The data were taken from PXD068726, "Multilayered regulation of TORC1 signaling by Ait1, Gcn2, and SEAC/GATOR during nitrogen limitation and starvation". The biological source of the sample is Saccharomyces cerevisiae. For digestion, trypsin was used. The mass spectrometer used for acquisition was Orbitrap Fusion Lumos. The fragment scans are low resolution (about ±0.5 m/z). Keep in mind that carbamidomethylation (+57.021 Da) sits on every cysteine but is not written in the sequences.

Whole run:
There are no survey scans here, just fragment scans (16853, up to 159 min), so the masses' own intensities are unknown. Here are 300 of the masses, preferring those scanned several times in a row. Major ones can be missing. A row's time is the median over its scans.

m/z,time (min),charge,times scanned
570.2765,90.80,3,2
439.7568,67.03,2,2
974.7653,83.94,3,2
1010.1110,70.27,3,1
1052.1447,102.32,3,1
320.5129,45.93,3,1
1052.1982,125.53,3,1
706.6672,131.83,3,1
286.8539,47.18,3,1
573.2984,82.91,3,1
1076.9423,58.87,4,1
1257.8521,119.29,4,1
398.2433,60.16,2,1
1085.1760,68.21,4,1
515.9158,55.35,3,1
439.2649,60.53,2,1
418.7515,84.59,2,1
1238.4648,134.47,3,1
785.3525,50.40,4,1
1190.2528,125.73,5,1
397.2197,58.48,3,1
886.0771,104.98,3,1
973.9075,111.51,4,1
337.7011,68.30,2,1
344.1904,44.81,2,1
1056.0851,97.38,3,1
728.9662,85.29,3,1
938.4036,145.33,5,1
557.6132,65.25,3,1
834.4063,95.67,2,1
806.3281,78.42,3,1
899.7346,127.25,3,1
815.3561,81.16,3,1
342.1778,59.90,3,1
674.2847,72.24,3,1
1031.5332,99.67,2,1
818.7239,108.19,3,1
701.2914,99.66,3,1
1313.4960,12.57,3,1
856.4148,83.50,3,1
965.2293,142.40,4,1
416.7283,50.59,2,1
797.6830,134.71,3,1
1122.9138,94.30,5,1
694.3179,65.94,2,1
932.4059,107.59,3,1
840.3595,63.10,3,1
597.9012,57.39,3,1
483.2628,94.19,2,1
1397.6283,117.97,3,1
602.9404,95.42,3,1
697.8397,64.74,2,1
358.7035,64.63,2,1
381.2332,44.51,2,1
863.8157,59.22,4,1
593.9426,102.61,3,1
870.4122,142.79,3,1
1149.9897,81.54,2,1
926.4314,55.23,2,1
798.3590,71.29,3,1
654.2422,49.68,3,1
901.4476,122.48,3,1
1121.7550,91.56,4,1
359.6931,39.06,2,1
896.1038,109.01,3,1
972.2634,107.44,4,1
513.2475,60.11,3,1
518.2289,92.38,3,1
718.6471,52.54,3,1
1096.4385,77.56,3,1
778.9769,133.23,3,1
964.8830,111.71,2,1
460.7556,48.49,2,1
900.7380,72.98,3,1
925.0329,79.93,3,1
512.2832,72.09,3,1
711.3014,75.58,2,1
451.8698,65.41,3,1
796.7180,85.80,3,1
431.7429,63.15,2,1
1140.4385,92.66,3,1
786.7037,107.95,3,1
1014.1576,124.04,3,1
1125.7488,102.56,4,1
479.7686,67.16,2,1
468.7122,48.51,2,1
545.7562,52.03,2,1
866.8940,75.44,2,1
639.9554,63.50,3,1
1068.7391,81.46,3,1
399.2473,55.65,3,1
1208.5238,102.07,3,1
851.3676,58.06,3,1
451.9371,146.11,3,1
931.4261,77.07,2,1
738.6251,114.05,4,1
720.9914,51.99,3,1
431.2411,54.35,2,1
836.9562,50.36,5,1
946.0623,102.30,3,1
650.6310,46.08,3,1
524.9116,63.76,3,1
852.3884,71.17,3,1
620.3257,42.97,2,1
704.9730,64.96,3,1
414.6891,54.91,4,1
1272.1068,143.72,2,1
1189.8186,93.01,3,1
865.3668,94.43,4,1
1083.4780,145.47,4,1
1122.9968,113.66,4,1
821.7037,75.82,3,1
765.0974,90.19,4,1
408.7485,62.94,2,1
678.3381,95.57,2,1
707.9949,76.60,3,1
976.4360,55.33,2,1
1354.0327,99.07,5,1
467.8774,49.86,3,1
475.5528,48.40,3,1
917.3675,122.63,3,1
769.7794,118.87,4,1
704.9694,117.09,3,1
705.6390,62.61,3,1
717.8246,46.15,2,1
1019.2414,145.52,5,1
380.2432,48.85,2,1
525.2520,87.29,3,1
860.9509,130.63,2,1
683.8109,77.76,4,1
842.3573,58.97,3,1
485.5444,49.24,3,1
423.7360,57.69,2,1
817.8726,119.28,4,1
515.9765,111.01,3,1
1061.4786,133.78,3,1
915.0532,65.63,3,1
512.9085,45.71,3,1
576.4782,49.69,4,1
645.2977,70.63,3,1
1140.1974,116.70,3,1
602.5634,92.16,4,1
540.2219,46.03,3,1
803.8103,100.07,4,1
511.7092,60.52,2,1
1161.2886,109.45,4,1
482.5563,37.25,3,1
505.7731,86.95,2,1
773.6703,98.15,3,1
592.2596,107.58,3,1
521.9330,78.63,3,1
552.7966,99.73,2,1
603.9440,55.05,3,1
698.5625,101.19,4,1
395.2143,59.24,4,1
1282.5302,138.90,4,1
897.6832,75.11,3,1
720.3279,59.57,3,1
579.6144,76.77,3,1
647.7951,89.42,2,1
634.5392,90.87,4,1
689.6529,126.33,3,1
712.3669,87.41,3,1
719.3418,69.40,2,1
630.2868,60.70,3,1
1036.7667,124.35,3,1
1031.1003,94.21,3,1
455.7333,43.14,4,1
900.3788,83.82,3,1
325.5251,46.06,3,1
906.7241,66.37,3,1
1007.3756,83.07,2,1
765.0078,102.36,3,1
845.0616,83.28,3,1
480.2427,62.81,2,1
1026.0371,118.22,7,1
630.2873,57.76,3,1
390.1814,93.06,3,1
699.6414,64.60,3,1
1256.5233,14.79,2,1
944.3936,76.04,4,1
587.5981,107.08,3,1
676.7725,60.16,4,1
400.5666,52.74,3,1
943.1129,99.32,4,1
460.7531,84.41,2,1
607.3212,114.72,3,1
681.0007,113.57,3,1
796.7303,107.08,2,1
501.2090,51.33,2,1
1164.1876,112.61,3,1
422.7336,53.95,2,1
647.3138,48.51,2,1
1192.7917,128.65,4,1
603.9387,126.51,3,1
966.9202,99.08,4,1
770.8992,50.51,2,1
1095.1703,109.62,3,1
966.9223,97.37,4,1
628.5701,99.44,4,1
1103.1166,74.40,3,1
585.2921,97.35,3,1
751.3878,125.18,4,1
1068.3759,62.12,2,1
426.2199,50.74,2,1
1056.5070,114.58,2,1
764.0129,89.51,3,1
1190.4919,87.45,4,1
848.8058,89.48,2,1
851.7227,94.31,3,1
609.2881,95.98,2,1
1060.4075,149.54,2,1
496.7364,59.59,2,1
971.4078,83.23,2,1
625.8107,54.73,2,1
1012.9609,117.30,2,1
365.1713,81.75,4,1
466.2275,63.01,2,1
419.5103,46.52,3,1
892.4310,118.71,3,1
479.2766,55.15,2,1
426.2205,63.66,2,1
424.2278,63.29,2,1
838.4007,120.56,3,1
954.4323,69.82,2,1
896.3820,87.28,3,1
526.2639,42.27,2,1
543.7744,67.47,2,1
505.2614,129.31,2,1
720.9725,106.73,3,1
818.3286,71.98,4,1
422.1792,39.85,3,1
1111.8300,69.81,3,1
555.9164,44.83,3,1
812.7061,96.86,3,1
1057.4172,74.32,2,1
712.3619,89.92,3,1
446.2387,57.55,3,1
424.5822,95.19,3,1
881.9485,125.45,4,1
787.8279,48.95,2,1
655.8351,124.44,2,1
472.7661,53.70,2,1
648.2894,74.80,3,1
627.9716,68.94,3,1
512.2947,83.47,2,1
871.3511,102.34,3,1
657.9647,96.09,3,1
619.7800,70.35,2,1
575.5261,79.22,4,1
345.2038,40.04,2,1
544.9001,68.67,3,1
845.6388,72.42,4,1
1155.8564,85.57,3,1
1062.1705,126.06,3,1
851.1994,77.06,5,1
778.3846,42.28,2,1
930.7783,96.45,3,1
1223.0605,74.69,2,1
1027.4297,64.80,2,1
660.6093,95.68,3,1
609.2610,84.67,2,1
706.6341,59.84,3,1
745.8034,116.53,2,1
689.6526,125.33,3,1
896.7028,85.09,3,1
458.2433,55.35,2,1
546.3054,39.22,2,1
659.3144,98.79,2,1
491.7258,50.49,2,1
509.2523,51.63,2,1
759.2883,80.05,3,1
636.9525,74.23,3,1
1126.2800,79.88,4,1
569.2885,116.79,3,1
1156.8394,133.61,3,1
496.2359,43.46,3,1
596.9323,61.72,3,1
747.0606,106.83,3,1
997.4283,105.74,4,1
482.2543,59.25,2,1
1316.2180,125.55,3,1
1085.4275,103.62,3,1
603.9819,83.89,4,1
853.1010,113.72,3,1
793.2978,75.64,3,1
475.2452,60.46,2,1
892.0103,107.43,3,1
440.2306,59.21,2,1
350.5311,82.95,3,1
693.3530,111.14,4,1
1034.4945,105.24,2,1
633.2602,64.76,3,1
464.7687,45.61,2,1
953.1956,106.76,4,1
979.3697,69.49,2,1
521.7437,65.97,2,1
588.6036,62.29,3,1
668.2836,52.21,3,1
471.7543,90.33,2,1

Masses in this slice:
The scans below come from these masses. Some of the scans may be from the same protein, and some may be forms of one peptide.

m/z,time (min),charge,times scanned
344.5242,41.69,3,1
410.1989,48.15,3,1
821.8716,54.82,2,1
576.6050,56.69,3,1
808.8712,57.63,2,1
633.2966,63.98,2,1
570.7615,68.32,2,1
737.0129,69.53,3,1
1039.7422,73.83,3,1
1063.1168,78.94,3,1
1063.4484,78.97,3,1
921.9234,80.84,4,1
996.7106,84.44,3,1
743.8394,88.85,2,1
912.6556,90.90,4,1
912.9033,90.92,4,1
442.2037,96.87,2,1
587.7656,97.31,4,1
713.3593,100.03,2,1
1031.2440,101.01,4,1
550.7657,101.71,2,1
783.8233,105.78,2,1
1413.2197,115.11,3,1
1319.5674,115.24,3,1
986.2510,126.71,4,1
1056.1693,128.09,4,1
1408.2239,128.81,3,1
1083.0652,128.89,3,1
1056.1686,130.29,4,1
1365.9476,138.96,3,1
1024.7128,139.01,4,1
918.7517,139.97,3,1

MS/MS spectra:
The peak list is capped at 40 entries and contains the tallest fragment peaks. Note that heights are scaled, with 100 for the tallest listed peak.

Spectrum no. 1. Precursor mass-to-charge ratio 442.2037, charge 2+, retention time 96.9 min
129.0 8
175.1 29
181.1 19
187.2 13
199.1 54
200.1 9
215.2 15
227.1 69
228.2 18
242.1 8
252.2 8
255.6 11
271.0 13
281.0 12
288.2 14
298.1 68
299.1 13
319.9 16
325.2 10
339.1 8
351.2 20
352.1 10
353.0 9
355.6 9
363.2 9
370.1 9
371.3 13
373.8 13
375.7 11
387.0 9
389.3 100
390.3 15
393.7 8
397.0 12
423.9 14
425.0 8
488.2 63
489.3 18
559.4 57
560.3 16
Annotated peaks:
* 175.1 = y1
* 227.1 = b2-H3PO4
* 288.2 = y2
* 298.1 = b3-H3PO4
* 325.2 = b2
* 389.3 = y3
* 390.3 = y3 isotope
* 488.2 = y4
* 489.3 = y4 isotope
* 559.4 = y5
* 560.3 = y5 isotope
Peptide call: (+42.01)-S(+79.97)DAVTIR (confidence 99%)

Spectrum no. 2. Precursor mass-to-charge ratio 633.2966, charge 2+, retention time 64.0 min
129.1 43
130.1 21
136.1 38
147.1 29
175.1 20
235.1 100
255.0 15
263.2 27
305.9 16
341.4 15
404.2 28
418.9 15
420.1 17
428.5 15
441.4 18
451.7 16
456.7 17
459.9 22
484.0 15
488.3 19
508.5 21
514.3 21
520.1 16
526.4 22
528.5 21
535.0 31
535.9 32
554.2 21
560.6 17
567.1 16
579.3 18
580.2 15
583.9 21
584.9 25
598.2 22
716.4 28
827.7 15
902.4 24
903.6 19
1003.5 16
Annotated peaks:
* 129.1 = y1-H2O
* 147.1 = y1
* 235.1 = a2
* 263.2 = b2
* 451.7 = y8 2+
* 488.3 = y4
* 716.4 = y6
* 902.4 = y8
* 1003.5 = y9
Peptide call: DFTGENNNNLK (confidence 99%)

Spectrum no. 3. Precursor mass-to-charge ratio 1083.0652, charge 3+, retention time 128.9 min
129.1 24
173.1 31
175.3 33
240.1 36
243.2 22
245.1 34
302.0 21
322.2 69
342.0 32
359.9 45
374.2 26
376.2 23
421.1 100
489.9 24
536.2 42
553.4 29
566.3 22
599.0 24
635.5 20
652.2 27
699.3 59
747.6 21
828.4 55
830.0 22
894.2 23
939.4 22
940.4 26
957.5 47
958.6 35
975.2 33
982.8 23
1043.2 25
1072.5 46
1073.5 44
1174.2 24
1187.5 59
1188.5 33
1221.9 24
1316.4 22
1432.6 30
Annotated peaks:
* 175.3 = y1
* 240.1 = b3-H3PO4
* 322.2 = y2
* 421.1 = y3
* 536.2 = y4
* 699.3 = y5
* 828.4 = y6
* 939.4 = b9 or y7-H2O
* 940.4 = y7-NH3
* 957.5 = y7
* 958.6 = y7 isotope
* 1072.5 = y8
* 1174.2 = y21-H2O 2+
* 1187.5 = y9
* 1188.5 = y9 isotope
* 1316.4 = y10
Peptide call: GS(+79.97)LEGEDNGNSDGADGEMDEDDEEYDVFR at M+1 (confidence 45%) / GSLEGEDNGNS(+79.97)DGADGEMDEDDEEYDVFR at M+1 (confidence 40%)

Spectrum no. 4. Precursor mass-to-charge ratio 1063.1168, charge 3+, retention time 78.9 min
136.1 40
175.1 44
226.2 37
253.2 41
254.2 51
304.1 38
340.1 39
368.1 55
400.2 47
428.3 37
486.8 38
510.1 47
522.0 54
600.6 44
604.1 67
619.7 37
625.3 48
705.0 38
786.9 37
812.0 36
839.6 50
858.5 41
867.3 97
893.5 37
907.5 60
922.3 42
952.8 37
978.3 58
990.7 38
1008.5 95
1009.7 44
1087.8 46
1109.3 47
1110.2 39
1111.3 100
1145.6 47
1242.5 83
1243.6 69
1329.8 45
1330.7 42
Annotated peaks:
* 175.1 = y1
* 304.1 = y2
* 907.5 = y7
* 978.3 = y16 2+
* 1008.5 = y8
* 1009.7 = y8 isotope
* 1145.6 = y9 or b12
* 1242.5 = y10
* 1243.6 = y10 isotope
Peptide call: SPSNSSLNTSVASSNEESS(+79.97)PHTSNCLEER (confidence 35%) / S(+79.97)PSNSSLNTSVASSNEESSPHTSNCLEER (confidence 10%) / SPSNSSLNTSVASSNEES(+79.97)SPHTSNCLEER (confidence 10%) / SPSNSSLNTSVASS(+79.97)NEESSPHTSNCLEER (confidence 5%)

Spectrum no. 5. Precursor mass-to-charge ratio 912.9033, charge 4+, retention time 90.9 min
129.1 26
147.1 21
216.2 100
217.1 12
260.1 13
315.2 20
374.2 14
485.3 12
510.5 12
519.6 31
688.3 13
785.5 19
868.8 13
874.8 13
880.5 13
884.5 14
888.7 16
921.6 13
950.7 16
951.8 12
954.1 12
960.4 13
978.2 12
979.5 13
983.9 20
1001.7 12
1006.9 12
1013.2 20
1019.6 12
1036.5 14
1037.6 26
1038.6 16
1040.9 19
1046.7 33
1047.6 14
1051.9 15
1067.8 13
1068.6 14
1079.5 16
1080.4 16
Annotated peaks:
* 129.1 = y1-H2O
* 147.1 = y1
* 216.2 = b2
* 260.1 = y2
* 315.2 = b3
* 374.2 = y3
* 485.3 = b5-H2O
* 519.6 = y9 2+
* 688.3 = y6
* 1037.6 = y9
* 1038.6 = y9 isotope
* 1040.9 = y17 2+
* 1068.6 = b18-H2O 2+
Peptide call: TNVTSVLDDRSEHLS(+79.97)S(+79.97)HDVDNEPHDNSINIK at M+1 (confidence 10%) / TNVTS(+79.97)VLDDRSEHLS(+79.97)SHDVDNEPHDNSINIK at M+1 (confidence 10%) / TNVTS(+79.97)VLDDRSEHLSS(+79.97)HDVDNEPHDNSINIK at M+1 (confidence 5%) / TNVTS(+79.97)VLDDRS(+79.97)EHLSSHDVDNEPHDNSINIK at M+1 (confidence 5%)

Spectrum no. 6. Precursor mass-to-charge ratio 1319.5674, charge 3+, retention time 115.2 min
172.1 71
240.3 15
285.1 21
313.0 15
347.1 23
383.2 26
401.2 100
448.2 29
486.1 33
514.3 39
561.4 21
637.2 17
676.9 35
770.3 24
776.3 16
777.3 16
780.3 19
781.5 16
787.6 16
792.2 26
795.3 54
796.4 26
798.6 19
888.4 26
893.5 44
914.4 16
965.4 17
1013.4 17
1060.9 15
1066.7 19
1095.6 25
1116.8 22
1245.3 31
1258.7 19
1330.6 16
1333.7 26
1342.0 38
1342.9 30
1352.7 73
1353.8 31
Annotated peaks:
* 172.1 = b2
* 285.1 = b3
* 347.1 = y3
* 448.2 = y4
* 561.4 = y5
* 676.9 = y12 2+
* 780.3 = b8-H2O
* 795.3 = y20 3+
* 798.6 = y13 2+
* 1342.0 = y23 2+
* 1352.7 = y12
* 1353.8 = y12 isotope
Peptide call: GNIPSTDLPS(+79.97)DPPSDKEEVTDSY(+79.97)PYSNSENITAEK (confidence 10%) / GNIPSTDLPS(+79.97)DPPSDKEEVTDS(+79.97)YPYSNSENITAEK (confidence 10%) / GNIPSTDLPS(+79.97)DPPSDKEEVT(+79.97)DSYPYSNSENITAEK (confidence 10%) / GNIPSTDLPS(+79.97)DPPS(+79.97)DKEEVTDSYPYSNSENITAEK (confidence 5%)

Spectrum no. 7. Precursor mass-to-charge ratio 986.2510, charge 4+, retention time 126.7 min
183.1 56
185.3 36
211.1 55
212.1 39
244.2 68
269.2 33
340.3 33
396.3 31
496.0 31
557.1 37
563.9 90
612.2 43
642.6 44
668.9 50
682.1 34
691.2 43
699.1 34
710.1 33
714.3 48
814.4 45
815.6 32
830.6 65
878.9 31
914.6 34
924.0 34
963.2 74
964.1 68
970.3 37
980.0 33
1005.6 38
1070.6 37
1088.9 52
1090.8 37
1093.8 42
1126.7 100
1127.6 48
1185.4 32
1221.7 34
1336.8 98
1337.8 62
Annotated peaks:
* 244.2 = y2
* 714.3 = y20 3+
* 1070.6 = y20 2+
* 1126.7 = y10
* 1127.6 = y10 isotope
* 1336.8 = y12
* 1337.8 = y12 isotope
Peptide call: ASAFSNNTAPS(+79.97)TSNNIGSNTPPAPLLPLPSLSQQNKPK at M+1 (confidence 10%) / AS(+79.97)AFSNNTAPSTSNNIGSNTPPAPLLPLPSLSQQNKPK at M+1 (confidence 10%) / ASAFSNNTAPSTS(+79.97)NNIGSNTPPAPLLPLPSLSQQNKPK at M+1 (confidence 10%) / ASAFSNNT(+79.97)APSTSNNIGSNTPPAPLLPLPSLSQQNKPK at M+1 (confidence 5%)

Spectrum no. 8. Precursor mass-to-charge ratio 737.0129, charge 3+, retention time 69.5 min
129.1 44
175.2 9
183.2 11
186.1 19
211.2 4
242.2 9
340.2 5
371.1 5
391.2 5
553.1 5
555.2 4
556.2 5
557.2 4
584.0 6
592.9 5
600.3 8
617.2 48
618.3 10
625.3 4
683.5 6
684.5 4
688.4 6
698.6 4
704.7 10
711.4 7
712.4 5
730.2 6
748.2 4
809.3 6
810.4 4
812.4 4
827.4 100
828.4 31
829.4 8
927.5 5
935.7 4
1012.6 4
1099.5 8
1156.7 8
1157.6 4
Annotated peaks:
* 175.2 = y1
* 242.2 = b2
* 391.2 = y3
* 592.9 = y11 2+
* 600.3 = y5-NH3
* 617.2 = y5
* 618.3 = y5 isotope
* 625.3 = a5
* 704.7 = precursor-H3PO4 3+
* 711.4 = b7-H3PO4
* 730.2 = y6
* 748.2 = b15-H3PO4 2+
* 809.3 = b7
* 812.4 = b8-H3PO4
* 827.4 = y7
* 828.4 = y7 isotope
* 927.5 = b9-H3PO4
* 935.7 = y18-H3PO4 2+
* 1012.6 = y9
* 1099.5 = b11-H3PO4
Peptide call: KLS(+79.97)EDGVTDGDGKPIPESER (confidence 65%) / KLSEDGVT(+79.97)DGDGKPIPESER (confidence 30%)

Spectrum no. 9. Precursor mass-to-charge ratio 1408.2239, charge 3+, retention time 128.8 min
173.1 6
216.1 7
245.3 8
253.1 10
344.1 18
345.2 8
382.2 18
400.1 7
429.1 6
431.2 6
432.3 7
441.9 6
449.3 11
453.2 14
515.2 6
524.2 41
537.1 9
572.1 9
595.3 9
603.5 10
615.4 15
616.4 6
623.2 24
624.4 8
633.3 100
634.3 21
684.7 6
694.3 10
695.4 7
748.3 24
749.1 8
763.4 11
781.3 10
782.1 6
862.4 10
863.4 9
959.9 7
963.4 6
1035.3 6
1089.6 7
Annotated peaks:
* 216.1 = y2-H2O
* 253.1 = b2
* 382.2 = b3
* 449.3 = y4
* 453.2 = b4
* 524.2 = b5
* 595.3 = a6
* 615.4 = y6-H2O
* 616.4 = y6-H2O isotope
* 623.2 = b6
* 624.4 = b6 isotope
* 633.3 = y6
* 634.3 = y6 isotope
* 694.3 = b7
* 748.3 = y7
* 749.1 = y7 isotope
* 781.3 = b8
* 862.4 = b9-H2O
* 963.4 = b10-H3PO4
Peptide call: DHEAAVASVT(+79.97)AADNDDPMDIDDTDADT(+79.97)DAENLDPSSQSK at M+1 (confidence 25%) / DHEAAVASVTAADNDDPMDIDDT(+79.97)DADT(+79.97)DAENLDPSSQSK at M+1 (confidence 20%) / DHEAAVAS(+79.97)VTAADNDDPMDIDDTDADT(+79.97)DAENLDPSSQSK at M+1 (confidence 15%) / DHEAAVASVT(+79.97)AADNDDPMDIDDT(+79.97)DADTDAENLDPSSQSK at M+1 (confidence 15%)

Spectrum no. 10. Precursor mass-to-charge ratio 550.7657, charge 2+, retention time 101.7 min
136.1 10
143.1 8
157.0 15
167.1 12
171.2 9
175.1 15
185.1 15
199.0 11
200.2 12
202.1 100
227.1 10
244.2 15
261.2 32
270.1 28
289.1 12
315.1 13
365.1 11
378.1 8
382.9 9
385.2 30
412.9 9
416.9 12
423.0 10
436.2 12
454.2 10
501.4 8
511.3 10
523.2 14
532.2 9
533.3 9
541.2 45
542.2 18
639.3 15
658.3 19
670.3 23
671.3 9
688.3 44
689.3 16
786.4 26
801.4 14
Annotated peaks:
* 157.0 = y1-H2O
* 175.1 = y1
* 185.1 = b2-NH3
* 202.1 = b2
* 270.1 = y2-H2O
* 315.1 = b3
* 385.2 = y3
* 454.2 = y4-H3PO4
* 532.2 = b5-NH3
* 541.2 = y5-H3PO4
* 542.2 = y5-H3PO4 isotope
* 639.3 = y5
* 688.3 = y6-H3PO4
* 689.3 = y6-H3PO4 isotope
* 786.4 = y6
* 801.4 = y7-H3PO4
Peptide call: SNIFSS(+79.97)PIR (confidence 95%)

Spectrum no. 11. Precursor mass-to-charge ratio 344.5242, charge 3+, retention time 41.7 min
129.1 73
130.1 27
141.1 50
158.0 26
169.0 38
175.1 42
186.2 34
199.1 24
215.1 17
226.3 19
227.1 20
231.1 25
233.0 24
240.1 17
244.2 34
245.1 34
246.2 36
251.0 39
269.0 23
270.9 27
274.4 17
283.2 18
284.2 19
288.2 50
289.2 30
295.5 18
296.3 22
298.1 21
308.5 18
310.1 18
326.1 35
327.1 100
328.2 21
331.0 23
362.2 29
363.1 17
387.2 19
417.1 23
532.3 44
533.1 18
Annotated peaks:
* 158.0 = a2 or y1-NH3
* 175.1 = y1
* 186.2 = b2
* 251.0 = b5 2+
* 288.2 = y2
* 308.5 = b6 2+
* 331.0 = y5 2+
* 417.1 = y3
* 532.3 = y4
* 533.1 = y4 isotope
Peptide call: ANVSKDELR (confidence 90%)

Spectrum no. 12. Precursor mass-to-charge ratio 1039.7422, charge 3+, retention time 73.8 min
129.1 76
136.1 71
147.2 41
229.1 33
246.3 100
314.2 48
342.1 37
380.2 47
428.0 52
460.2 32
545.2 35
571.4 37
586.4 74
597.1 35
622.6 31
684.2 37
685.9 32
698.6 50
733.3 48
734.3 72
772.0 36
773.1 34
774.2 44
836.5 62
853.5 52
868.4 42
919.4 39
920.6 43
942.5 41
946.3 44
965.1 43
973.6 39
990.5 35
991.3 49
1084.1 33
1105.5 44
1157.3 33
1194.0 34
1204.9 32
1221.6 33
Annotated peaks:
* 136.1 = immonium Y
* 147.2 = y1
* 246.3 = y2
* 460.2 = y8 2+
* 733.3 = y6
* 734.3 = y19 3+
* 919.4 = y8
* 990.5 = y9
* 1105.5 = y10
Peptide call: KCS(+79.97)PSFEQYDNDDTEDDAGEDKDEVK at M+1 (confidence 45%) / KCSPSFEQYDNDDT(+79.97)EDDAGEDKDEVK at M+1 (confidence 25%) / KCSPSFEQY(+79.97)DNDDTEDDAGEDKDEVK at M+1 (confidence 10%) / KCSPS(+79.97)FEQYDNDDTEDDAGEDKDEVK at M+1 (confidence 10%)

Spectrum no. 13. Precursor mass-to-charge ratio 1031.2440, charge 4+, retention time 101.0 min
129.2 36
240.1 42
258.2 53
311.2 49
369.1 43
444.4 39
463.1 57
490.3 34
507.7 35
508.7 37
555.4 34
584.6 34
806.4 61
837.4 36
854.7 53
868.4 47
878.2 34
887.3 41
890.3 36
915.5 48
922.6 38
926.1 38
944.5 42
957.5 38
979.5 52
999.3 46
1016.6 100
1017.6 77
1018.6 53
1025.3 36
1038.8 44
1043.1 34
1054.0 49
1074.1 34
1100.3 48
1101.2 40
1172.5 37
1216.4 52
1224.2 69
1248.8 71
Annotated peaks:
* 129.2 = y1-H2O
* 463.1 = y4
* 1016.6 = y9
* 1017.6 = y9 isotope
* 1100.3 = y20 2+
Peptide call: VS(+79.97)PHLLSSTSSNGNTISCPNVATNSQELEPNNDISTKK at M+1 (confidence 20%) / VSPHLLSSTSS(+79.97)NGNTISCPNVATNSQELEPNNDISTKK at M+1 (confidence 10%) / VSPHLLS(+79.97)STSSNGNTISCPNVATNSQELEPNNDISTKK at M+1 (confidence 5%) / VSPHLLSSTSSNGNTIS(+79.97)CPNVATNSQELEPNNDISTKK at M+1 (confidence 5%)

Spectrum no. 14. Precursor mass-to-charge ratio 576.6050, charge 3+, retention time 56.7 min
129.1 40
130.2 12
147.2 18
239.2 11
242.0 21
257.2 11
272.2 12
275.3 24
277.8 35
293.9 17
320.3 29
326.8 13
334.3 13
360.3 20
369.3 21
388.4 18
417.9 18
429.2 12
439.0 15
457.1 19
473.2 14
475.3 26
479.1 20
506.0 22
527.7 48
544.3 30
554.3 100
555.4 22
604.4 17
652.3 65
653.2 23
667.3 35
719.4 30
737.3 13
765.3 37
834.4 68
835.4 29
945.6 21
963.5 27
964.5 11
Annotated peaks:
* 147.2 = y1
* 239.2 = b2-NH3
* 257.2 = y2-H2O
* 275.3 = y2
* 277.8 = b5-H3PO4 2+
* 326.8 = b5 2+
* 334.3 = b6-H3PO4 2+
* 360.3 = y6 2+
* 388.4 = y3
* 417.9 = y7 2+
* 473.2 = y8-H2O 2+
* 475.3 = y4
* 544.3 = precursor-H3PO4 3+
* 554.3 = b5-H3PO4
* 555.4 = b5-H3PO4 isotope
* 604.4 = y5
* 652.3 = b5
* 653.2 = b5 isotope
* 667.3 = b6-H3PO4
* 719.4 = y6
* 737.3 = y12 2+ or a6
* 765.3 = b6
* 834.4 = y7
* 835.4 = y7 isotope
* 963.5 = y8
* 964.5 = y8 isotope
Peptide call: VRNS(+79.97)DLEDDESLKK (confidence 99%)

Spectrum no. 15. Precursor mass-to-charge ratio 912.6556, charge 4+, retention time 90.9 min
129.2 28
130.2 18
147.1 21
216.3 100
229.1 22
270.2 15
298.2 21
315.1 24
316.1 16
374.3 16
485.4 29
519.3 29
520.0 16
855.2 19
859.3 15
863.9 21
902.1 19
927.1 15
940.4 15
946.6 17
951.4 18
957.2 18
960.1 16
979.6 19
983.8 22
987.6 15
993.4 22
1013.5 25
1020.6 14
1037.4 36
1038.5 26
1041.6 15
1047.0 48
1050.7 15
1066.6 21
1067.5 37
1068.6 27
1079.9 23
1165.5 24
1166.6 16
Annotated peaks:
* 129.2 = y1-H2O
* 147.1 = y1
* 216.3 = b2
* 298.2 = b3-NH3
* 315.1 = b3
* 374.3 = y3
* 519.3 = y9 2+
* 859.3 = b15-H3PO4 2+
* 940.4 = y8
* 951.4 = b16 2+
* 987.6 = b25 3+
* 1037.4 = y9
* 1038.5 = y9 isotope
Peptide call: TNVTS(+79.97)VLDDRSEHLS(+79.97)SHDVDNEPHDNSINIK (confidence 15%) / TNVTS(+79.97)VLDDRSEHLSS(+79.97)HDVDNEPHDNSINIK (confidence 10%) / TNVTSVLDDRS(+79.97)EHLS(+79.97)SHDVDNEPHDNSINIK (confidence 10%) / TNVTSVLDDRS(+79.97)EHLSS(+79.97)HDVDNEPHDNSINIK (confidence 10%)

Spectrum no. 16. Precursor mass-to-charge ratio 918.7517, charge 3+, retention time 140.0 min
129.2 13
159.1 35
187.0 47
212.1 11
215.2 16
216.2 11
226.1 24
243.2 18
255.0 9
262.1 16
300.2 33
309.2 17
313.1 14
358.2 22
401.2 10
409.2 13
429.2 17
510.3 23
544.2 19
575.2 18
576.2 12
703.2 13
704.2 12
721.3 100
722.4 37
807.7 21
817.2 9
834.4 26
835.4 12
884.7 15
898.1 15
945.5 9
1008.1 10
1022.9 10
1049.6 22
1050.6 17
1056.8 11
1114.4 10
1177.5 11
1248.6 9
Annotated peaks:
* 159.1 = a2
* 187.0 = b2
* 262.1 = y2
* 300.2 = b3
* 401.2 = a4
* 409.2 = y3
* 429.2 = b4
* 510.3 = y4
* 544.2 = b5
* 703.2 = y6-H2O
* 721.3 = y6
* 722.4 = y6 isotope
* 807.7 = y14 2+ or y15-H3PO4 2+
* 834.4 = y7
* 835.4 = y7 isotope
* 898.1 = y16-H3PO4 2+
* 945.5 = y8-NH3
* 1008.1 = b18-H2O 2+
* 1049.6 = y9
* 1050.6 = y9 isotope
* 1177.5 = y10
* 1248.6 = y11
Peptide call: DALEDVFAT(+79.97)PKS(+79.97)AAQSQLPNTFDK at M+1 (confidence 98%)

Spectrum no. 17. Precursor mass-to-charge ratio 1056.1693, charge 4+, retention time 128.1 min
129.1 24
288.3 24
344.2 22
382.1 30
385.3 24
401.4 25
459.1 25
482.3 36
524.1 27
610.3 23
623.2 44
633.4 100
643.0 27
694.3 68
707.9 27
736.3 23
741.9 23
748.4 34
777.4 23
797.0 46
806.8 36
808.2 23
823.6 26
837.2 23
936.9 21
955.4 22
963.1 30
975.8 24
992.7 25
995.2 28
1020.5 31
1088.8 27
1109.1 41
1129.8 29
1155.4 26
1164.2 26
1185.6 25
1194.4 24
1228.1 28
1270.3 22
Annotated peaks:
* 129.1 = y1-H2O
* 344.2 = y3-H2O
* 382.1 = b3
* 482.3 = b10-H3PO4 2+
* 524.1 = b5
* 623.2 = b6
* 633.4 = y6
* 694.3 = b7
* 736.3 = y13 2+
* 748.4 = y7
* 995.2 = y18 2+ or b19-NH3 2+
* 1109.1 = y20 2+
* 1185.6 = b12-H2O
Peptide call: DHEAAVAS(+79.97)VTAADNDDPMDIDDTDADT(+79.97)DAENLDPSSQSK (confidence 30%) / DHEAAVAS(+79.97)VTAADNDDPMDIDDT(+79.97)DADTDAENLDPSSQSK (confidence 15%) / DHEAAVAS(+79.97)VT(+79.97)AADNDDPMDIDDTDADTDAENLDPSSQSK (confidence 15%) / DHEAAVASVT(+79.97)AADNDDPMDIDDTDADT(+79.97)DAENLDPSSQSK (confidence 15%)

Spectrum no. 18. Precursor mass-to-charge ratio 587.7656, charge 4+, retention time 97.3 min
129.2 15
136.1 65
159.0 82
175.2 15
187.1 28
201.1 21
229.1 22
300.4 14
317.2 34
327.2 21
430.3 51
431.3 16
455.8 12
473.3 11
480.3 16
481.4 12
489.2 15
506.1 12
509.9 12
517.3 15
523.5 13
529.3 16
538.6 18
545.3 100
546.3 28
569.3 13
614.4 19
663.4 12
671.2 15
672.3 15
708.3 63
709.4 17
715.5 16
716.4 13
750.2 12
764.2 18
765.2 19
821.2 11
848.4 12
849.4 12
Annotated peaks:
* 136.1 = immonium Y
* 159.0 = a2 or y3 2+
* 175.2 = y1
* 187.1 = b2
* 229.1 = y2-NH3
* 317.2 = y3
* 430.3 = y4
* 431.3 = y4 isotope
* 545.3 = y5
* 546.3 = y5 isotope
* 708.3 = y6
* 709.4 = y6 isotope
* 715.5 = b13-H3PO4 2+
* 764.2 = b13 2+
* 821.2 = b14 2+
Peptide call: SVESDLHEHS(+79.97)PDNLYDLAAR (confidence 70%) / SVES(+79.97)DLHEHSPDNLYDLAAR (confidence 15%)

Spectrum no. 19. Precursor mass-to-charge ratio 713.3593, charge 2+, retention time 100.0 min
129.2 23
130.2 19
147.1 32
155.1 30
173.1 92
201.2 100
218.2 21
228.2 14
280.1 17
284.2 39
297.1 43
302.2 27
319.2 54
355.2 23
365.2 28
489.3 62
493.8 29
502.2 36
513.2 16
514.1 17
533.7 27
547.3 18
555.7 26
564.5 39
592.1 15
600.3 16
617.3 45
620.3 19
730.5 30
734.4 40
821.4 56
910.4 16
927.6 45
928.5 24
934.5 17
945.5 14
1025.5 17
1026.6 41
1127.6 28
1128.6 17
Annotated peaks:
* 129.2 = y1-H2O
* 147.1 = y1
* 173.1 = a2
* 201.2 = b2
* 218.2 = y2
* 284.2 = b3-H2O
* 302.2 = b3
* 319.2 = y3
* 489.3 = y5
* 514.1 = y10-H3PO4 2+
* 564.5 = y11-H3PO4 2+
* 600.3 = y6-NH3
* 617.3 = y6
* 730.5 = y7
* 927.6 = y9-H3PO4
* 928.5 = y9-H3PO4 isotope
* 1025.5 = y9
* 1026.6 = y10-H3PO4
* 1127.6 = y11-H3PO4
* 1128.6 = y11-H3PO4 isotope
Peptide call: AETVS(+79.97)QLQGLTAK (confidence 98%)

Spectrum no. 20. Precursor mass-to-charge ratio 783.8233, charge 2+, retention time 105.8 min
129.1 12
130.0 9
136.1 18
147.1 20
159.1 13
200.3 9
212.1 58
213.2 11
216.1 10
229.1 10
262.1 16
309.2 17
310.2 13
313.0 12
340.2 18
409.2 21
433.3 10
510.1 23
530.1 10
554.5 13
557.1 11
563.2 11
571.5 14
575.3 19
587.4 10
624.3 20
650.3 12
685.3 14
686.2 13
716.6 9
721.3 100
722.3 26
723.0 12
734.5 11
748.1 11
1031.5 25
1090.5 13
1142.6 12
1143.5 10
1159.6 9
Annotated peaks:
* 129.1 = y1-H2O
* 147.1 = y1
* 212.1 = b3-H3PO4
* 262.1 = y2
* 340.2 = b4-H3PO4
* 409.2 = y3
* 510.1 = y4
* 624.3 = y5
* 721.3 = y6
* 722.3 = y6 isotope
* 1031.5 = y9-H3PO4
* 1159.6 = y10-H3PO4
Peptide call: S(+79.97)AAQS(+79.97)QLPNTFDK (confidence 99%)

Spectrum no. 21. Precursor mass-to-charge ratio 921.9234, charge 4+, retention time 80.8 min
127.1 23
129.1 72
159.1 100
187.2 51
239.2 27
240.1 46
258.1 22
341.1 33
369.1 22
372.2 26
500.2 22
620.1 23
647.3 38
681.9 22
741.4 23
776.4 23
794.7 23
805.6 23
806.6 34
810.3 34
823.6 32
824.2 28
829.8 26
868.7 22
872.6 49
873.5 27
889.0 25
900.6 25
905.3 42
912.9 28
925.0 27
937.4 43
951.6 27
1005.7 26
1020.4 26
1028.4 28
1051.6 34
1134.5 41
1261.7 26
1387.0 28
Annotated peaks:
* 129.1 = y1-H2O
* 159.1 = a2
* 187.2 = b2
* 258.1 = y2-H2O
* 500.2 = b9 2+
* 647.3 = y5
* 681.9 = y11 2+
* 776.4 = y6
* 889.0 = b23 3+
* 905.3 = y7
* 925.0 = y24-H3PO4 3+ or y23 3+
* 937.4 = y16-H3PO4 2+ or b25-H3PO4 3+
* 951.6 = y24-H2O 3+
* 1020.4 = y8
* 1051.6 = y18-H3PO4 2+
* 1134.5 = y9
* 1387.0 = y23 2+ or y24-H3PO4 2+
Peptide call: SVLEEQKPSMELINDKSS(+79.97)PENNNDEETNREK at M+1 (confidence 75%) / SVLEEQKPSMELINDKS(+79.97)SPENNNDEETNREK at M+1 (confidence 10%)

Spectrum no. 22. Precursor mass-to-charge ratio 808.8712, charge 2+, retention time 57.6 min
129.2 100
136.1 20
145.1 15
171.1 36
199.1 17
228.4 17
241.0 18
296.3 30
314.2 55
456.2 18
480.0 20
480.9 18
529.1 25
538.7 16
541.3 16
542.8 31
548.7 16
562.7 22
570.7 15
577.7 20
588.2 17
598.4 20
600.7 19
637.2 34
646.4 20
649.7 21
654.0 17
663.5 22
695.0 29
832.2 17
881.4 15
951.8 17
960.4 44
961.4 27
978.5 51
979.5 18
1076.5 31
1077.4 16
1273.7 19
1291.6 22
Annotated peaks:
* 129.2 = y1-H2O
* 136.1 = immonium Y
* 228.4 = b2
* 538.7 = y9 2+
* 541.3 = b5
* 646.4 = y12-H3PO4 2+
* 881.4 = y8-H3PO4 or b9-H3PO4
* 978.5 = y9-H3PO4
* 1076.5 = y9
* 1077.4 = y9 isotope
* 1291.6 = y12-H3PO4
Peptide call: KVPTDPSSS(+79.97)QEYAK (confidence 30%) / KVPTDPSS(+79.97)SQEYAK (confidence 30%) / KVPTDPS(+79.97)SSQEYAK (confidence 25%)

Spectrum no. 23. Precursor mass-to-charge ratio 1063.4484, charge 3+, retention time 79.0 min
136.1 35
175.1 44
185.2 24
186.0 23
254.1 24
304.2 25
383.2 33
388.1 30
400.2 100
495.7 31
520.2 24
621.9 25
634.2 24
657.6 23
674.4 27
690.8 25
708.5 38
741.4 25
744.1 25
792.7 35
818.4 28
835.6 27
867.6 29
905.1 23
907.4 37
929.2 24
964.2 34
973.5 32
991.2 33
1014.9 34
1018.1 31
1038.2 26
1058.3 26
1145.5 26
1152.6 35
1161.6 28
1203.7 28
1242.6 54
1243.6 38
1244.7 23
Annotated peaks:
* 175.1 = y1
* 185.2 = b2
* 254.1 = b3-H2O
* 304.2 = y2
* 621.9 = y10 2+
* 674.4 = b7
* 907.4 = y7
* 1145.5 = y9
* 1242.6 = y10
* 1243.6 = y10 isotope
Peptide call: SPSN(+0.98)SSLNTSVAS(+79.97)SNEESSPHTSNCLEER (confidence 30%) / SPSNSSLNTSVAS(+79.97)SN(+0.98)EESSPHTSNCLEER (confidence 25%) / SPSNSSLNTSVASSNEESS(+79.97)PHTSNCLEER at M+1 (confidence 10%) / SPSNSSLN(+0.98)TSVAS(+79.97)SNEESSPHTSNCLEER (confidence 10%)

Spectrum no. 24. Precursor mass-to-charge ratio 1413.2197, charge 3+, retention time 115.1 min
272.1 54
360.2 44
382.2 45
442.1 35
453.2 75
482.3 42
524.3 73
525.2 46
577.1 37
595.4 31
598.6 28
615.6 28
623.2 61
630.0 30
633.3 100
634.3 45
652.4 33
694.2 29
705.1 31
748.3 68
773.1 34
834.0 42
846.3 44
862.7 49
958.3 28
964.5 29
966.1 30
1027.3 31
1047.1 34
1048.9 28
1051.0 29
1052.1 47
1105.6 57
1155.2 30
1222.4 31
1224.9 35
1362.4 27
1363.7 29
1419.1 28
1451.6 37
Annotated peaks:
* 382.2 = b8-H3PO4 2+ or b3
* 453.2 = b4
* 482.3 = b10-H3PO4 2+
* 524.3 = b5
* 623.2 = b6
* 633.3 = y6
* 634.3 = y6 isotope
* 694.2 = b7
* 748.3 = y7
* 958.3 = y9-NH3
Peptide call: DHEAAVAS(+79.97)VTAADNDDPM(+15.99)DIDDTDADT(+79.97)DAENLDPSSQSK (confidence 35%) / DHEAAVAS(+79.97)VTAADNDDPM(+15.99)DIDDT(+79.97)DADTDAENLDPSSQSK (confidence 20%) / DHEAAVASVT(+79.97)AADNDDPM(+15.99)DIDDTDADT(+79.97)DAENLDPSSQSK (confidence 10%) / DHEAAVASVT(+79.97)AADNDDPM(+15.99)DIDDT(+79.97)DADTDAENLDPSSQSK (confidence 5%)

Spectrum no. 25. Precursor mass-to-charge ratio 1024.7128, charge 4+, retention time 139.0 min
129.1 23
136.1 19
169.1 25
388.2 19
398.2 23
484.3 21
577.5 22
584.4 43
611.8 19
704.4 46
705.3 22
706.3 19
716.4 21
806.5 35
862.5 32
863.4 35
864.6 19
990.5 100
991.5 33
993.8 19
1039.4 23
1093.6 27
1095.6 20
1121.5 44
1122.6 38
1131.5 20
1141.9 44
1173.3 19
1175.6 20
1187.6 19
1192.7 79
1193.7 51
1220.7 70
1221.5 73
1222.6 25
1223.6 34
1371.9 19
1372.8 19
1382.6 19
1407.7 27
Annotated peaks:
* 129.1 = a1 or y1-H2O
* 136.1 = immonium Y
* 398.2 = b3
* 584.4 = b5
* 704.4 = y13 2+
* 806.5 = y7
* 862.5 = b7
* 990.5 = b8
* 991.5 = b8 isotope
* 1039.4 = b18-H2O 2+ or b18-NH3 2+
* 1093.6 = a9
* 1121.5 = b9
* 1122.6 = b9 isotope
* 1192.7 = a10
* 1220.7 = b10
* 1223.6 = y11
* 1407.7 = y13
Peptide call: RQISVYDQMVPVIS(+79.97)DEGPNFFADPSSDTNTSNDQNK (confidence 80%)

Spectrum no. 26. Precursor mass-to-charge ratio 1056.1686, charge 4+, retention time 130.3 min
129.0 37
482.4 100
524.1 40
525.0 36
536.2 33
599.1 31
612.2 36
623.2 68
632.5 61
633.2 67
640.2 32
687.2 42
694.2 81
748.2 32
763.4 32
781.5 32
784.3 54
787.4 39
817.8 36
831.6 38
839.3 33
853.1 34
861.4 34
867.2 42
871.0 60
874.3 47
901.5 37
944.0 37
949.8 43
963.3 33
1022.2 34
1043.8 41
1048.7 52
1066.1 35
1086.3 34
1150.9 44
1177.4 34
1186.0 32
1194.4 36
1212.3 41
Annotated peaks:
* 129.0 = y1-H2O
* 482.4 = b10-H3PO4 2+
* 524.1 = b5
* 536.2 = y5
* 623.2 = b6
* 633.2 = y6
* 694.2 = b7
* 748.2 = y7
* 831.6 = b17-H3PO4 2+ or b16 2+
* 861.4 = y8
* 963.3 = b10-H3PO4
Peptide call: DHEAAVAS(+79.97)VTAADNDDPMDIDDTDADT(+79.97)DAENLDPSSQSK (confidence 30%) / DHEAAVASVT(+79.97)AADNDDPMDIDDTDADT(+79.97)DAENLDPSSQSK (confidence 20%) / DHEAAVASVTAADNDDPMDIDDT(+79.97)DADT(+79.97)DAENLDPSSQSK (confidence 15%) / DHEAAVAS(+79.97)VTAADNDDPMDIDDT(+79.97)DADTDAENLDPSSQSK (confidence 10%)

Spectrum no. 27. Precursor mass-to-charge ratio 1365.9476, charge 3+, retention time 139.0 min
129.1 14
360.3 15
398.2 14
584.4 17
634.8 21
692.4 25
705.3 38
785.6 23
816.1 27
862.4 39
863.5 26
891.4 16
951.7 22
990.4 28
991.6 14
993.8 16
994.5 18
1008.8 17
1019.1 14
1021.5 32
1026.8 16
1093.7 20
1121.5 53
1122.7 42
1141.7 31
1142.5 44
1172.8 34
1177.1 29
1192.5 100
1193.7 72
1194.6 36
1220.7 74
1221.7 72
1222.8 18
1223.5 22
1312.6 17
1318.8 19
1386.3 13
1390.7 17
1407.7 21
Annotated peaks:
* 129.1 = a1 or y1-H2O
* 398.2 = b3
* 584.4 = b5
* 705.3 = y6
* 862.4 = b7
* 863.5 = b7 isotope
* 990.4 = b8 or b17-H2O 2+
* 1021.5 = y9
* 1121.5 = b9
* 1220.7 = b10
* 1223.5 = y11
* 1407.7 = y13
Peptide call: RQISVYDQMVPVIS(+79.97)DEGPNFFADPSSDTNTSNDQNK (confidence 75%) / RQISVYDQMVPVISDEGPNFFADPS(+79.97)SDTNTSNDQNK (confidence 10%)

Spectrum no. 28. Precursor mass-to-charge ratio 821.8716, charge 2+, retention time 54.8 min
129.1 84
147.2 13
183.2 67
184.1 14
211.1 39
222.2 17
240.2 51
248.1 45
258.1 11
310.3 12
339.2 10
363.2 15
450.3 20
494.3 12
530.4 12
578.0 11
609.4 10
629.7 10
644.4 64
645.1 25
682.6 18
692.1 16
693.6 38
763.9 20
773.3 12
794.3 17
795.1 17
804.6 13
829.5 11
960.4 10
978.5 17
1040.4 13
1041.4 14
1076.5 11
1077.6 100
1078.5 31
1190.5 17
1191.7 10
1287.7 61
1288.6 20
Annotated peaks:
* 129.1 = y1-H2O
* 147.2 = y1
* 240.2 = b2-H2O
* 248.1 = y2
* 258.1 = b2
* 363.2 = y3
* 450.3 = y4 or b4-H2O
* 644.4 = y12-H3PO4 2+
* 645.1 = y11 2+
* 693.6 = y12 2+
* 794.3 = y7
* 978.5 = y9-H3PO4
* 1076.5 = y9
* 1077.6 = y10-H3PO4
* 1078.5 = y10-H3PO4 isotope
* 1190.5 = y11-H3PO4
* 1191.7 = y11-H3PO4 isotope
* 1287.7 = y12-H3PO4
Peptide call: EKPIVS(+79.97)DSEQSDTK (confidence 90%) / EKPIVSDSEQS(+79.97)DTK (confidence 5%)

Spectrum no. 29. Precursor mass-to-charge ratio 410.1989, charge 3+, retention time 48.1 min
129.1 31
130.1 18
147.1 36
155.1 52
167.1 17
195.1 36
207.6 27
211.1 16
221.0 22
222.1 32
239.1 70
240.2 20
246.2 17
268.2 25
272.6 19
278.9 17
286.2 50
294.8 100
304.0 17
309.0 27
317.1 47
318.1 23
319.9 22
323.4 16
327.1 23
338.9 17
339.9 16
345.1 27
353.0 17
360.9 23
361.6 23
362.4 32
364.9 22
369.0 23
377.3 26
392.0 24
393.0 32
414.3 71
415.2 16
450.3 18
Annotated peaks:
* 129.1 = y1-H2O
* 147.1 = y1
* 211.1 = a2
* 239.1 = b2
* 309.0 = b6-H3PO4 2+ or b5 2+
* 317.1 = y3
* 414.3 = y4
* 415.2 = y4 isotope
* 450.3 = b4
Peptide call: THPNS(+79.97)PTPGIK (confidence 90%) / THPNSPT(+79.97)PGIK (confidence 5%)

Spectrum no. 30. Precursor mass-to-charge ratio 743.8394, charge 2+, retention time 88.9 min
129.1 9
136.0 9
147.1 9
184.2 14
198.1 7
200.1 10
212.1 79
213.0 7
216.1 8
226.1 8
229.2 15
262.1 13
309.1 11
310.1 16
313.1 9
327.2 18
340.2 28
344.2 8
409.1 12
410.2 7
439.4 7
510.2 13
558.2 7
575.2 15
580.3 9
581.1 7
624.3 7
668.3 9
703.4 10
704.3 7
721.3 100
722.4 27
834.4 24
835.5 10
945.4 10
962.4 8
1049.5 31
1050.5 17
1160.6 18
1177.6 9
Relative to scan 20, the neutral mass is about 79.97 Da lighter. Shared peaks include that scan's y1, y2, y3, y4, y5 and y6.
Annotated peaks:
* 129.1 = y1-H2O
* 147.1 = y1
* 212.1 = b3-H3PO4
* 262.1 = y2
* 310.1 = b3
* 340.2 = b4-H3PO4
* 409.1 = y3
* 510.2 = y4
* 580.3 = y10-H2O 2+
* 624.3 = y5
* 668.3 = b7-H3PO4
* 703.4 = y6-H2O
* 721.3 = y6
* 722.4 = y6 isotope
* 834.4 = y7
* 835.5 = y7 isotope
* 945.4 = y8-NH3
* 962.4 = y8
* 1049.5 = y9
* 1050.5 = y9 isotope
* 1160.6 = y10-NH3
* 1177.6 = y10
Peptide call: S(+79.97)AAQSQLPNTFDK (confidence 99%)

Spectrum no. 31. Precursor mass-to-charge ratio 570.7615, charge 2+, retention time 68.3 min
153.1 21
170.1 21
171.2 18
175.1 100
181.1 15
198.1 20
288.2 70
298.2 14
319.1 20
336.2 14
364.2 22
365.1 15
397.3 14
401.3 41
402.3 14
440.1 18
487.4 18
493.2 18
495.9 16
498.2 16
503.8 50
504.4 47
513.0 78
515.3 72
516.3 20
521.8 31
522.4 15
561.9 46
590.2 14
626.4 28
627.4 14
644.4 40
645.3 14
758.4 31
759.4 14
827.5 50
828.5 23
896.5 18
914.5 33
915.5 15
Annotated peaks:
* 175.1 = y1
* 198.1 = b2-H3PO4
* 288.2 = y2
* 401.3 = y3
* 402.3 = y3 isotope
* 515.3 = y4
* 516.3 = y4 isotope
* 521.8 = precursor-H3PO4 2+
* 561.9 = precursor-H2O 2+
* 626.4 = y5-H2O
* 644.4 = y5
* 645.3 = y5 isotope
* 758.4 = y6
* 759.4 = y6 isotope
* 914.5 = y8-H3PO4
* 915.5 = y8-H3PO4 isotope
Peptide call: QS(+79.97)SNENLIR (confidence 75%) / QSS(+79.97)NENLIR (confidence 20%)

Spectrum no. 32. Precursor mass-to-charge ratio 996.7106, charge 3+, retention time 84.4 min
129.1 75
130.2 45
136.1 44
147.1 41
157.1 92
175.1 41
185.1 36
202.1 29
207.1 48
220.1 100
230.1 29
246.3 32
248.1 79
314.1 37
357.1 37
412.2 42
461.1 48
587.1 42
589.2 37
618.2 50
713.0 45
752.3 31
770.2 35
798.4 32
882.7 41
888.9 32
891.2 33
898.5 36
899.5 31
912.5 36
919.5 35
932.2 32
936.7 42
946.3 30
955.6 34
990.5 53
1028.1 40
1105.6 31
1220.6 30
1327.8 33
Annotated peaks:
* 129.1 = y1-H2O
* 136.1 = immonium Y
* 147.1 = y1
* 220.1 = a2
* 230.1 = b2-H2O
* 246.3 = y2
* 248.1 = b2
* 618.2 = y5
* 888.9 = y16-H3PO4 2+
* 919.5 = y8
* 946.3 = y17-H3PO4 2+
* 990.5 = y9
* 1028.1 = y18-H3PO4 2+
* 1105.6 = y10
* 1220.6 = y11
Peptide call: CSPSFEQYDNDDT(+79.97)EDDAGEDKDEVK (confidence 80%) / CSPS(+79.97)FEQYDNDDTEDDAGEDKDEVK (confidence 5%)

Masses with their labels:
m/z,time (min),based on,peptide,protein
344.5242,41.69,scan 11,ANVSKDELR,RPS24A
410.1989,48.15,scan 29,THPNS(+79.97)PTPGIK (site uncertain),MNR2
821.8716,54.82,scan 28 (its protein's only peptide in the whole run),EKPIVS(+79.97)DSEQSDTK (site uncertain),UAF30 (rests on one peptide)
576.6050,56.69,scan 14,VRNS(+79.97)DLEDDESLKK,ESC1
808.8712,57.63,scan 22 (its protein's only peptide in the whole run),KVPTDPSSS(+79.97)QEYAK (site uncertain),MEC1 (rests on one peptide)
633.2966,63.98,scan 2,DFTGENNNNLK,ESC1
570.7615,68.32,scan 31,QS(+79.97)SNENLIR (site uncertain),SKG1
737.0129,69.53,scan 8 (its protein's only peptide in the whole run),KLS(+79.97)EDGVTDGDGKPIPESER (site uncertain),RSC3 (rests on one peptide)
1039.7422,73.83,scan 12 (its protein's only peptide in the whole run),KCS(+79.97)PSFEQYDNDDTEDDAGEDKDEVK at M+1 (site uncertain),YVC1 (rests on one peptide)
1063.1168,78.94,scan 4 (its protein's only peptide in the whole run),SPSNSSLNTSVASSNEESS(+79.97)PHTSNCLEER (only a guess),"ISF1, if the peptide is right (rests on one peptide)"
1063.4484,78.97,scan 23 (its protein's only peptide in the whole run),SPSN(+0.98)SSLNTSVAS(+79.97)SNEESSPHTSNCLEER (only a guess),"ISF1, if the peptide is right (rests on one peptide)"
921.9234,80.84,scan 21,SVLEEQKPSMELINDKSS(+79.97)PENNNDEETNREK at M+1 (site uncertain),ESC1
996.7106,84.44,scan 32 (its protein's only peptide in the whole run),CSPSFEQYDNDDT(+79.97)EDDAGEDKDEVK (site uncertain),YVC1 (rests on one peptide)
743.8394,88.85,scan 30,S(+79.97)AAQSQLPNTFDK,SKG1
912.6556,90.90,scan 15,TNVTS(+79.97)VLDDRSEHLS(+79.97)SHDVDNEPHDNSINIK (only a guess),"ESC1, if the peptide is right"
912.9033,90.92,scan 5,TNVTSVLDDRSEHLS(+79.97)S(+79.97)HDVDNEPHDNSINIK at M+1 (only a guess),"ESC1, if the peptide is right"
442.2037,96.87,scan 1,(+42.01)-S(+79.97)DAVTIR,RPS24A
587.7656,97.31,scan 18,SVESDLHEHS(+79.97)PDNLYDLAAR (site uncertain),ESC1
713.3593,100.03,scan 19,AETVS(+79.97)QLQGLTAK,MNR2
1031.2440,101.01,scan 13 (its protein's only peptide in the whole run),VS(+79.97)PHLLSSTSSNGNTISCPNVATNSQELEPNNDISTKK at M+1 (only a guess),"VAC7, if the peptide is right (rests on one peptide)"
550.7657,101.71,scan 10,SNIFSS(+79.97)PIR,ESC1
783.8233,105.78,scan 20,S(+79.97)AAQS(+79.97)QLPNTFDK,SKG1
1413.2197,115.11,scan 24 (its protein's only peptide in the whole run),DHEAAVAS(+79.97)VTAADNDDPM(+15.99)DIDDTDADT(+79.97)DAENLDPSSQSK (only a guess),"PTC2, if the peptide is right (rests on one peptide)"
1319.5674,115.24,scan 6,GNIPSTDLPS(+79.97)DPPSDKEEVTDSY(+79.97)PYSNSENITAEK (only a guess),"ESC1, if the peptide is right"
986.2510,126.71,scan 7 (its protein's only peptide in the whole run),ASAFSNNTAPS(+79.97)TSNNIGSNTPPAPLLPLPSLSQQNKPK at M+1 (only a guess),"VAC7, if the peptide is right (rests on one peptide)"
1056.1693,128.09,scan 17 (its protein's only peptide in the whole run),DHEAAVAS(+79.97)VTAADNDDPMDIDDTDADT(+79.97)DAENLDPSSQSK (only a guess),"PTC2, if the peptide is right (rests on one peptide)"
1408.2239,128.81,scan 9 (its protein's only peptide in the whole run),DHEAAVASVT(+79.97)AADNDDPMDIDDTDADT(+79.97)DAENLDPSSQSK at M+1 (only a guess),"PTC2, if the peptide is right (rests on one peptide)"
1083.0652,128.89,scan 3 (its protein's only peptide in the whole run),GS(+79.97)LEGEDNGNSDGADGEMDEDDEEYDVFR at M+1 (site uncertain),HAP5 (rests on one peptide)
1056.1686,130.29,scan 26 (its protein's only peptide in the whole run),DHEAAVAS(+79.97)VTAADNDDPMDIDDTDADT(+79.97)DAENLDPSSQSK (only a guess),"PTC2, if the peptide is right (rests on one peptide)"
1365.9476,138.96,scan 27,RQISVYDQMVPVIS(+79.97)DEGPNFFADPSSDTNTSNDQNK (site uncertain),SKG1
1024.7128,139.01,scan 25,RQISVYDQMVPVIS(+79.97)DEGPNFFADPSSDTNTSNDQNK (uncertain),"SKG1, if the peptide is right"
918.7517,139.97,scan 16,DALEDVFAT(+79.97)PKS(+79.97)AAQSQLPNTFDK at M+1,SKG1

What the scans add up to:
- Scans 1 and 11: 2 peptides of Small ribosomal subunit protein eS24A (RPS24A, P0CX31). These scans cover residues 2-8 and 33-41 of its 135 residues.
- Scans 2, 10, 14, 18 and 21: 5 peptides of Silent chromatin protein ESC1 (ESC1, Q03661). These scans cover residues 523-542, 591-601, 908-921, 1140-1148 and 1574-1604 of its 1658 residues. Scans 5, 6 and 15 may belong here too.
- Scans 12 and 32: 2 peptides of Calcium channel YVC1 (YVC1, Q12324). These scans cover residues 623-648 of its 675 residues.
- Scans 16, 20, 27, 30 and 31: 4 peptides of Suppressor of lethality of KEX2 GAS1 double null mutant protein 1 (SKG1, P36169). These scans cover residues 167-202, 214-222 and 265-288 of its 355 residues. Scan 25 may belong here too.
- Scans 19 and 29: 2 peptides of Manganese resistance protein MNR2 (MNR2, P35724). These scans cover residues 457-480 of its 969 residues.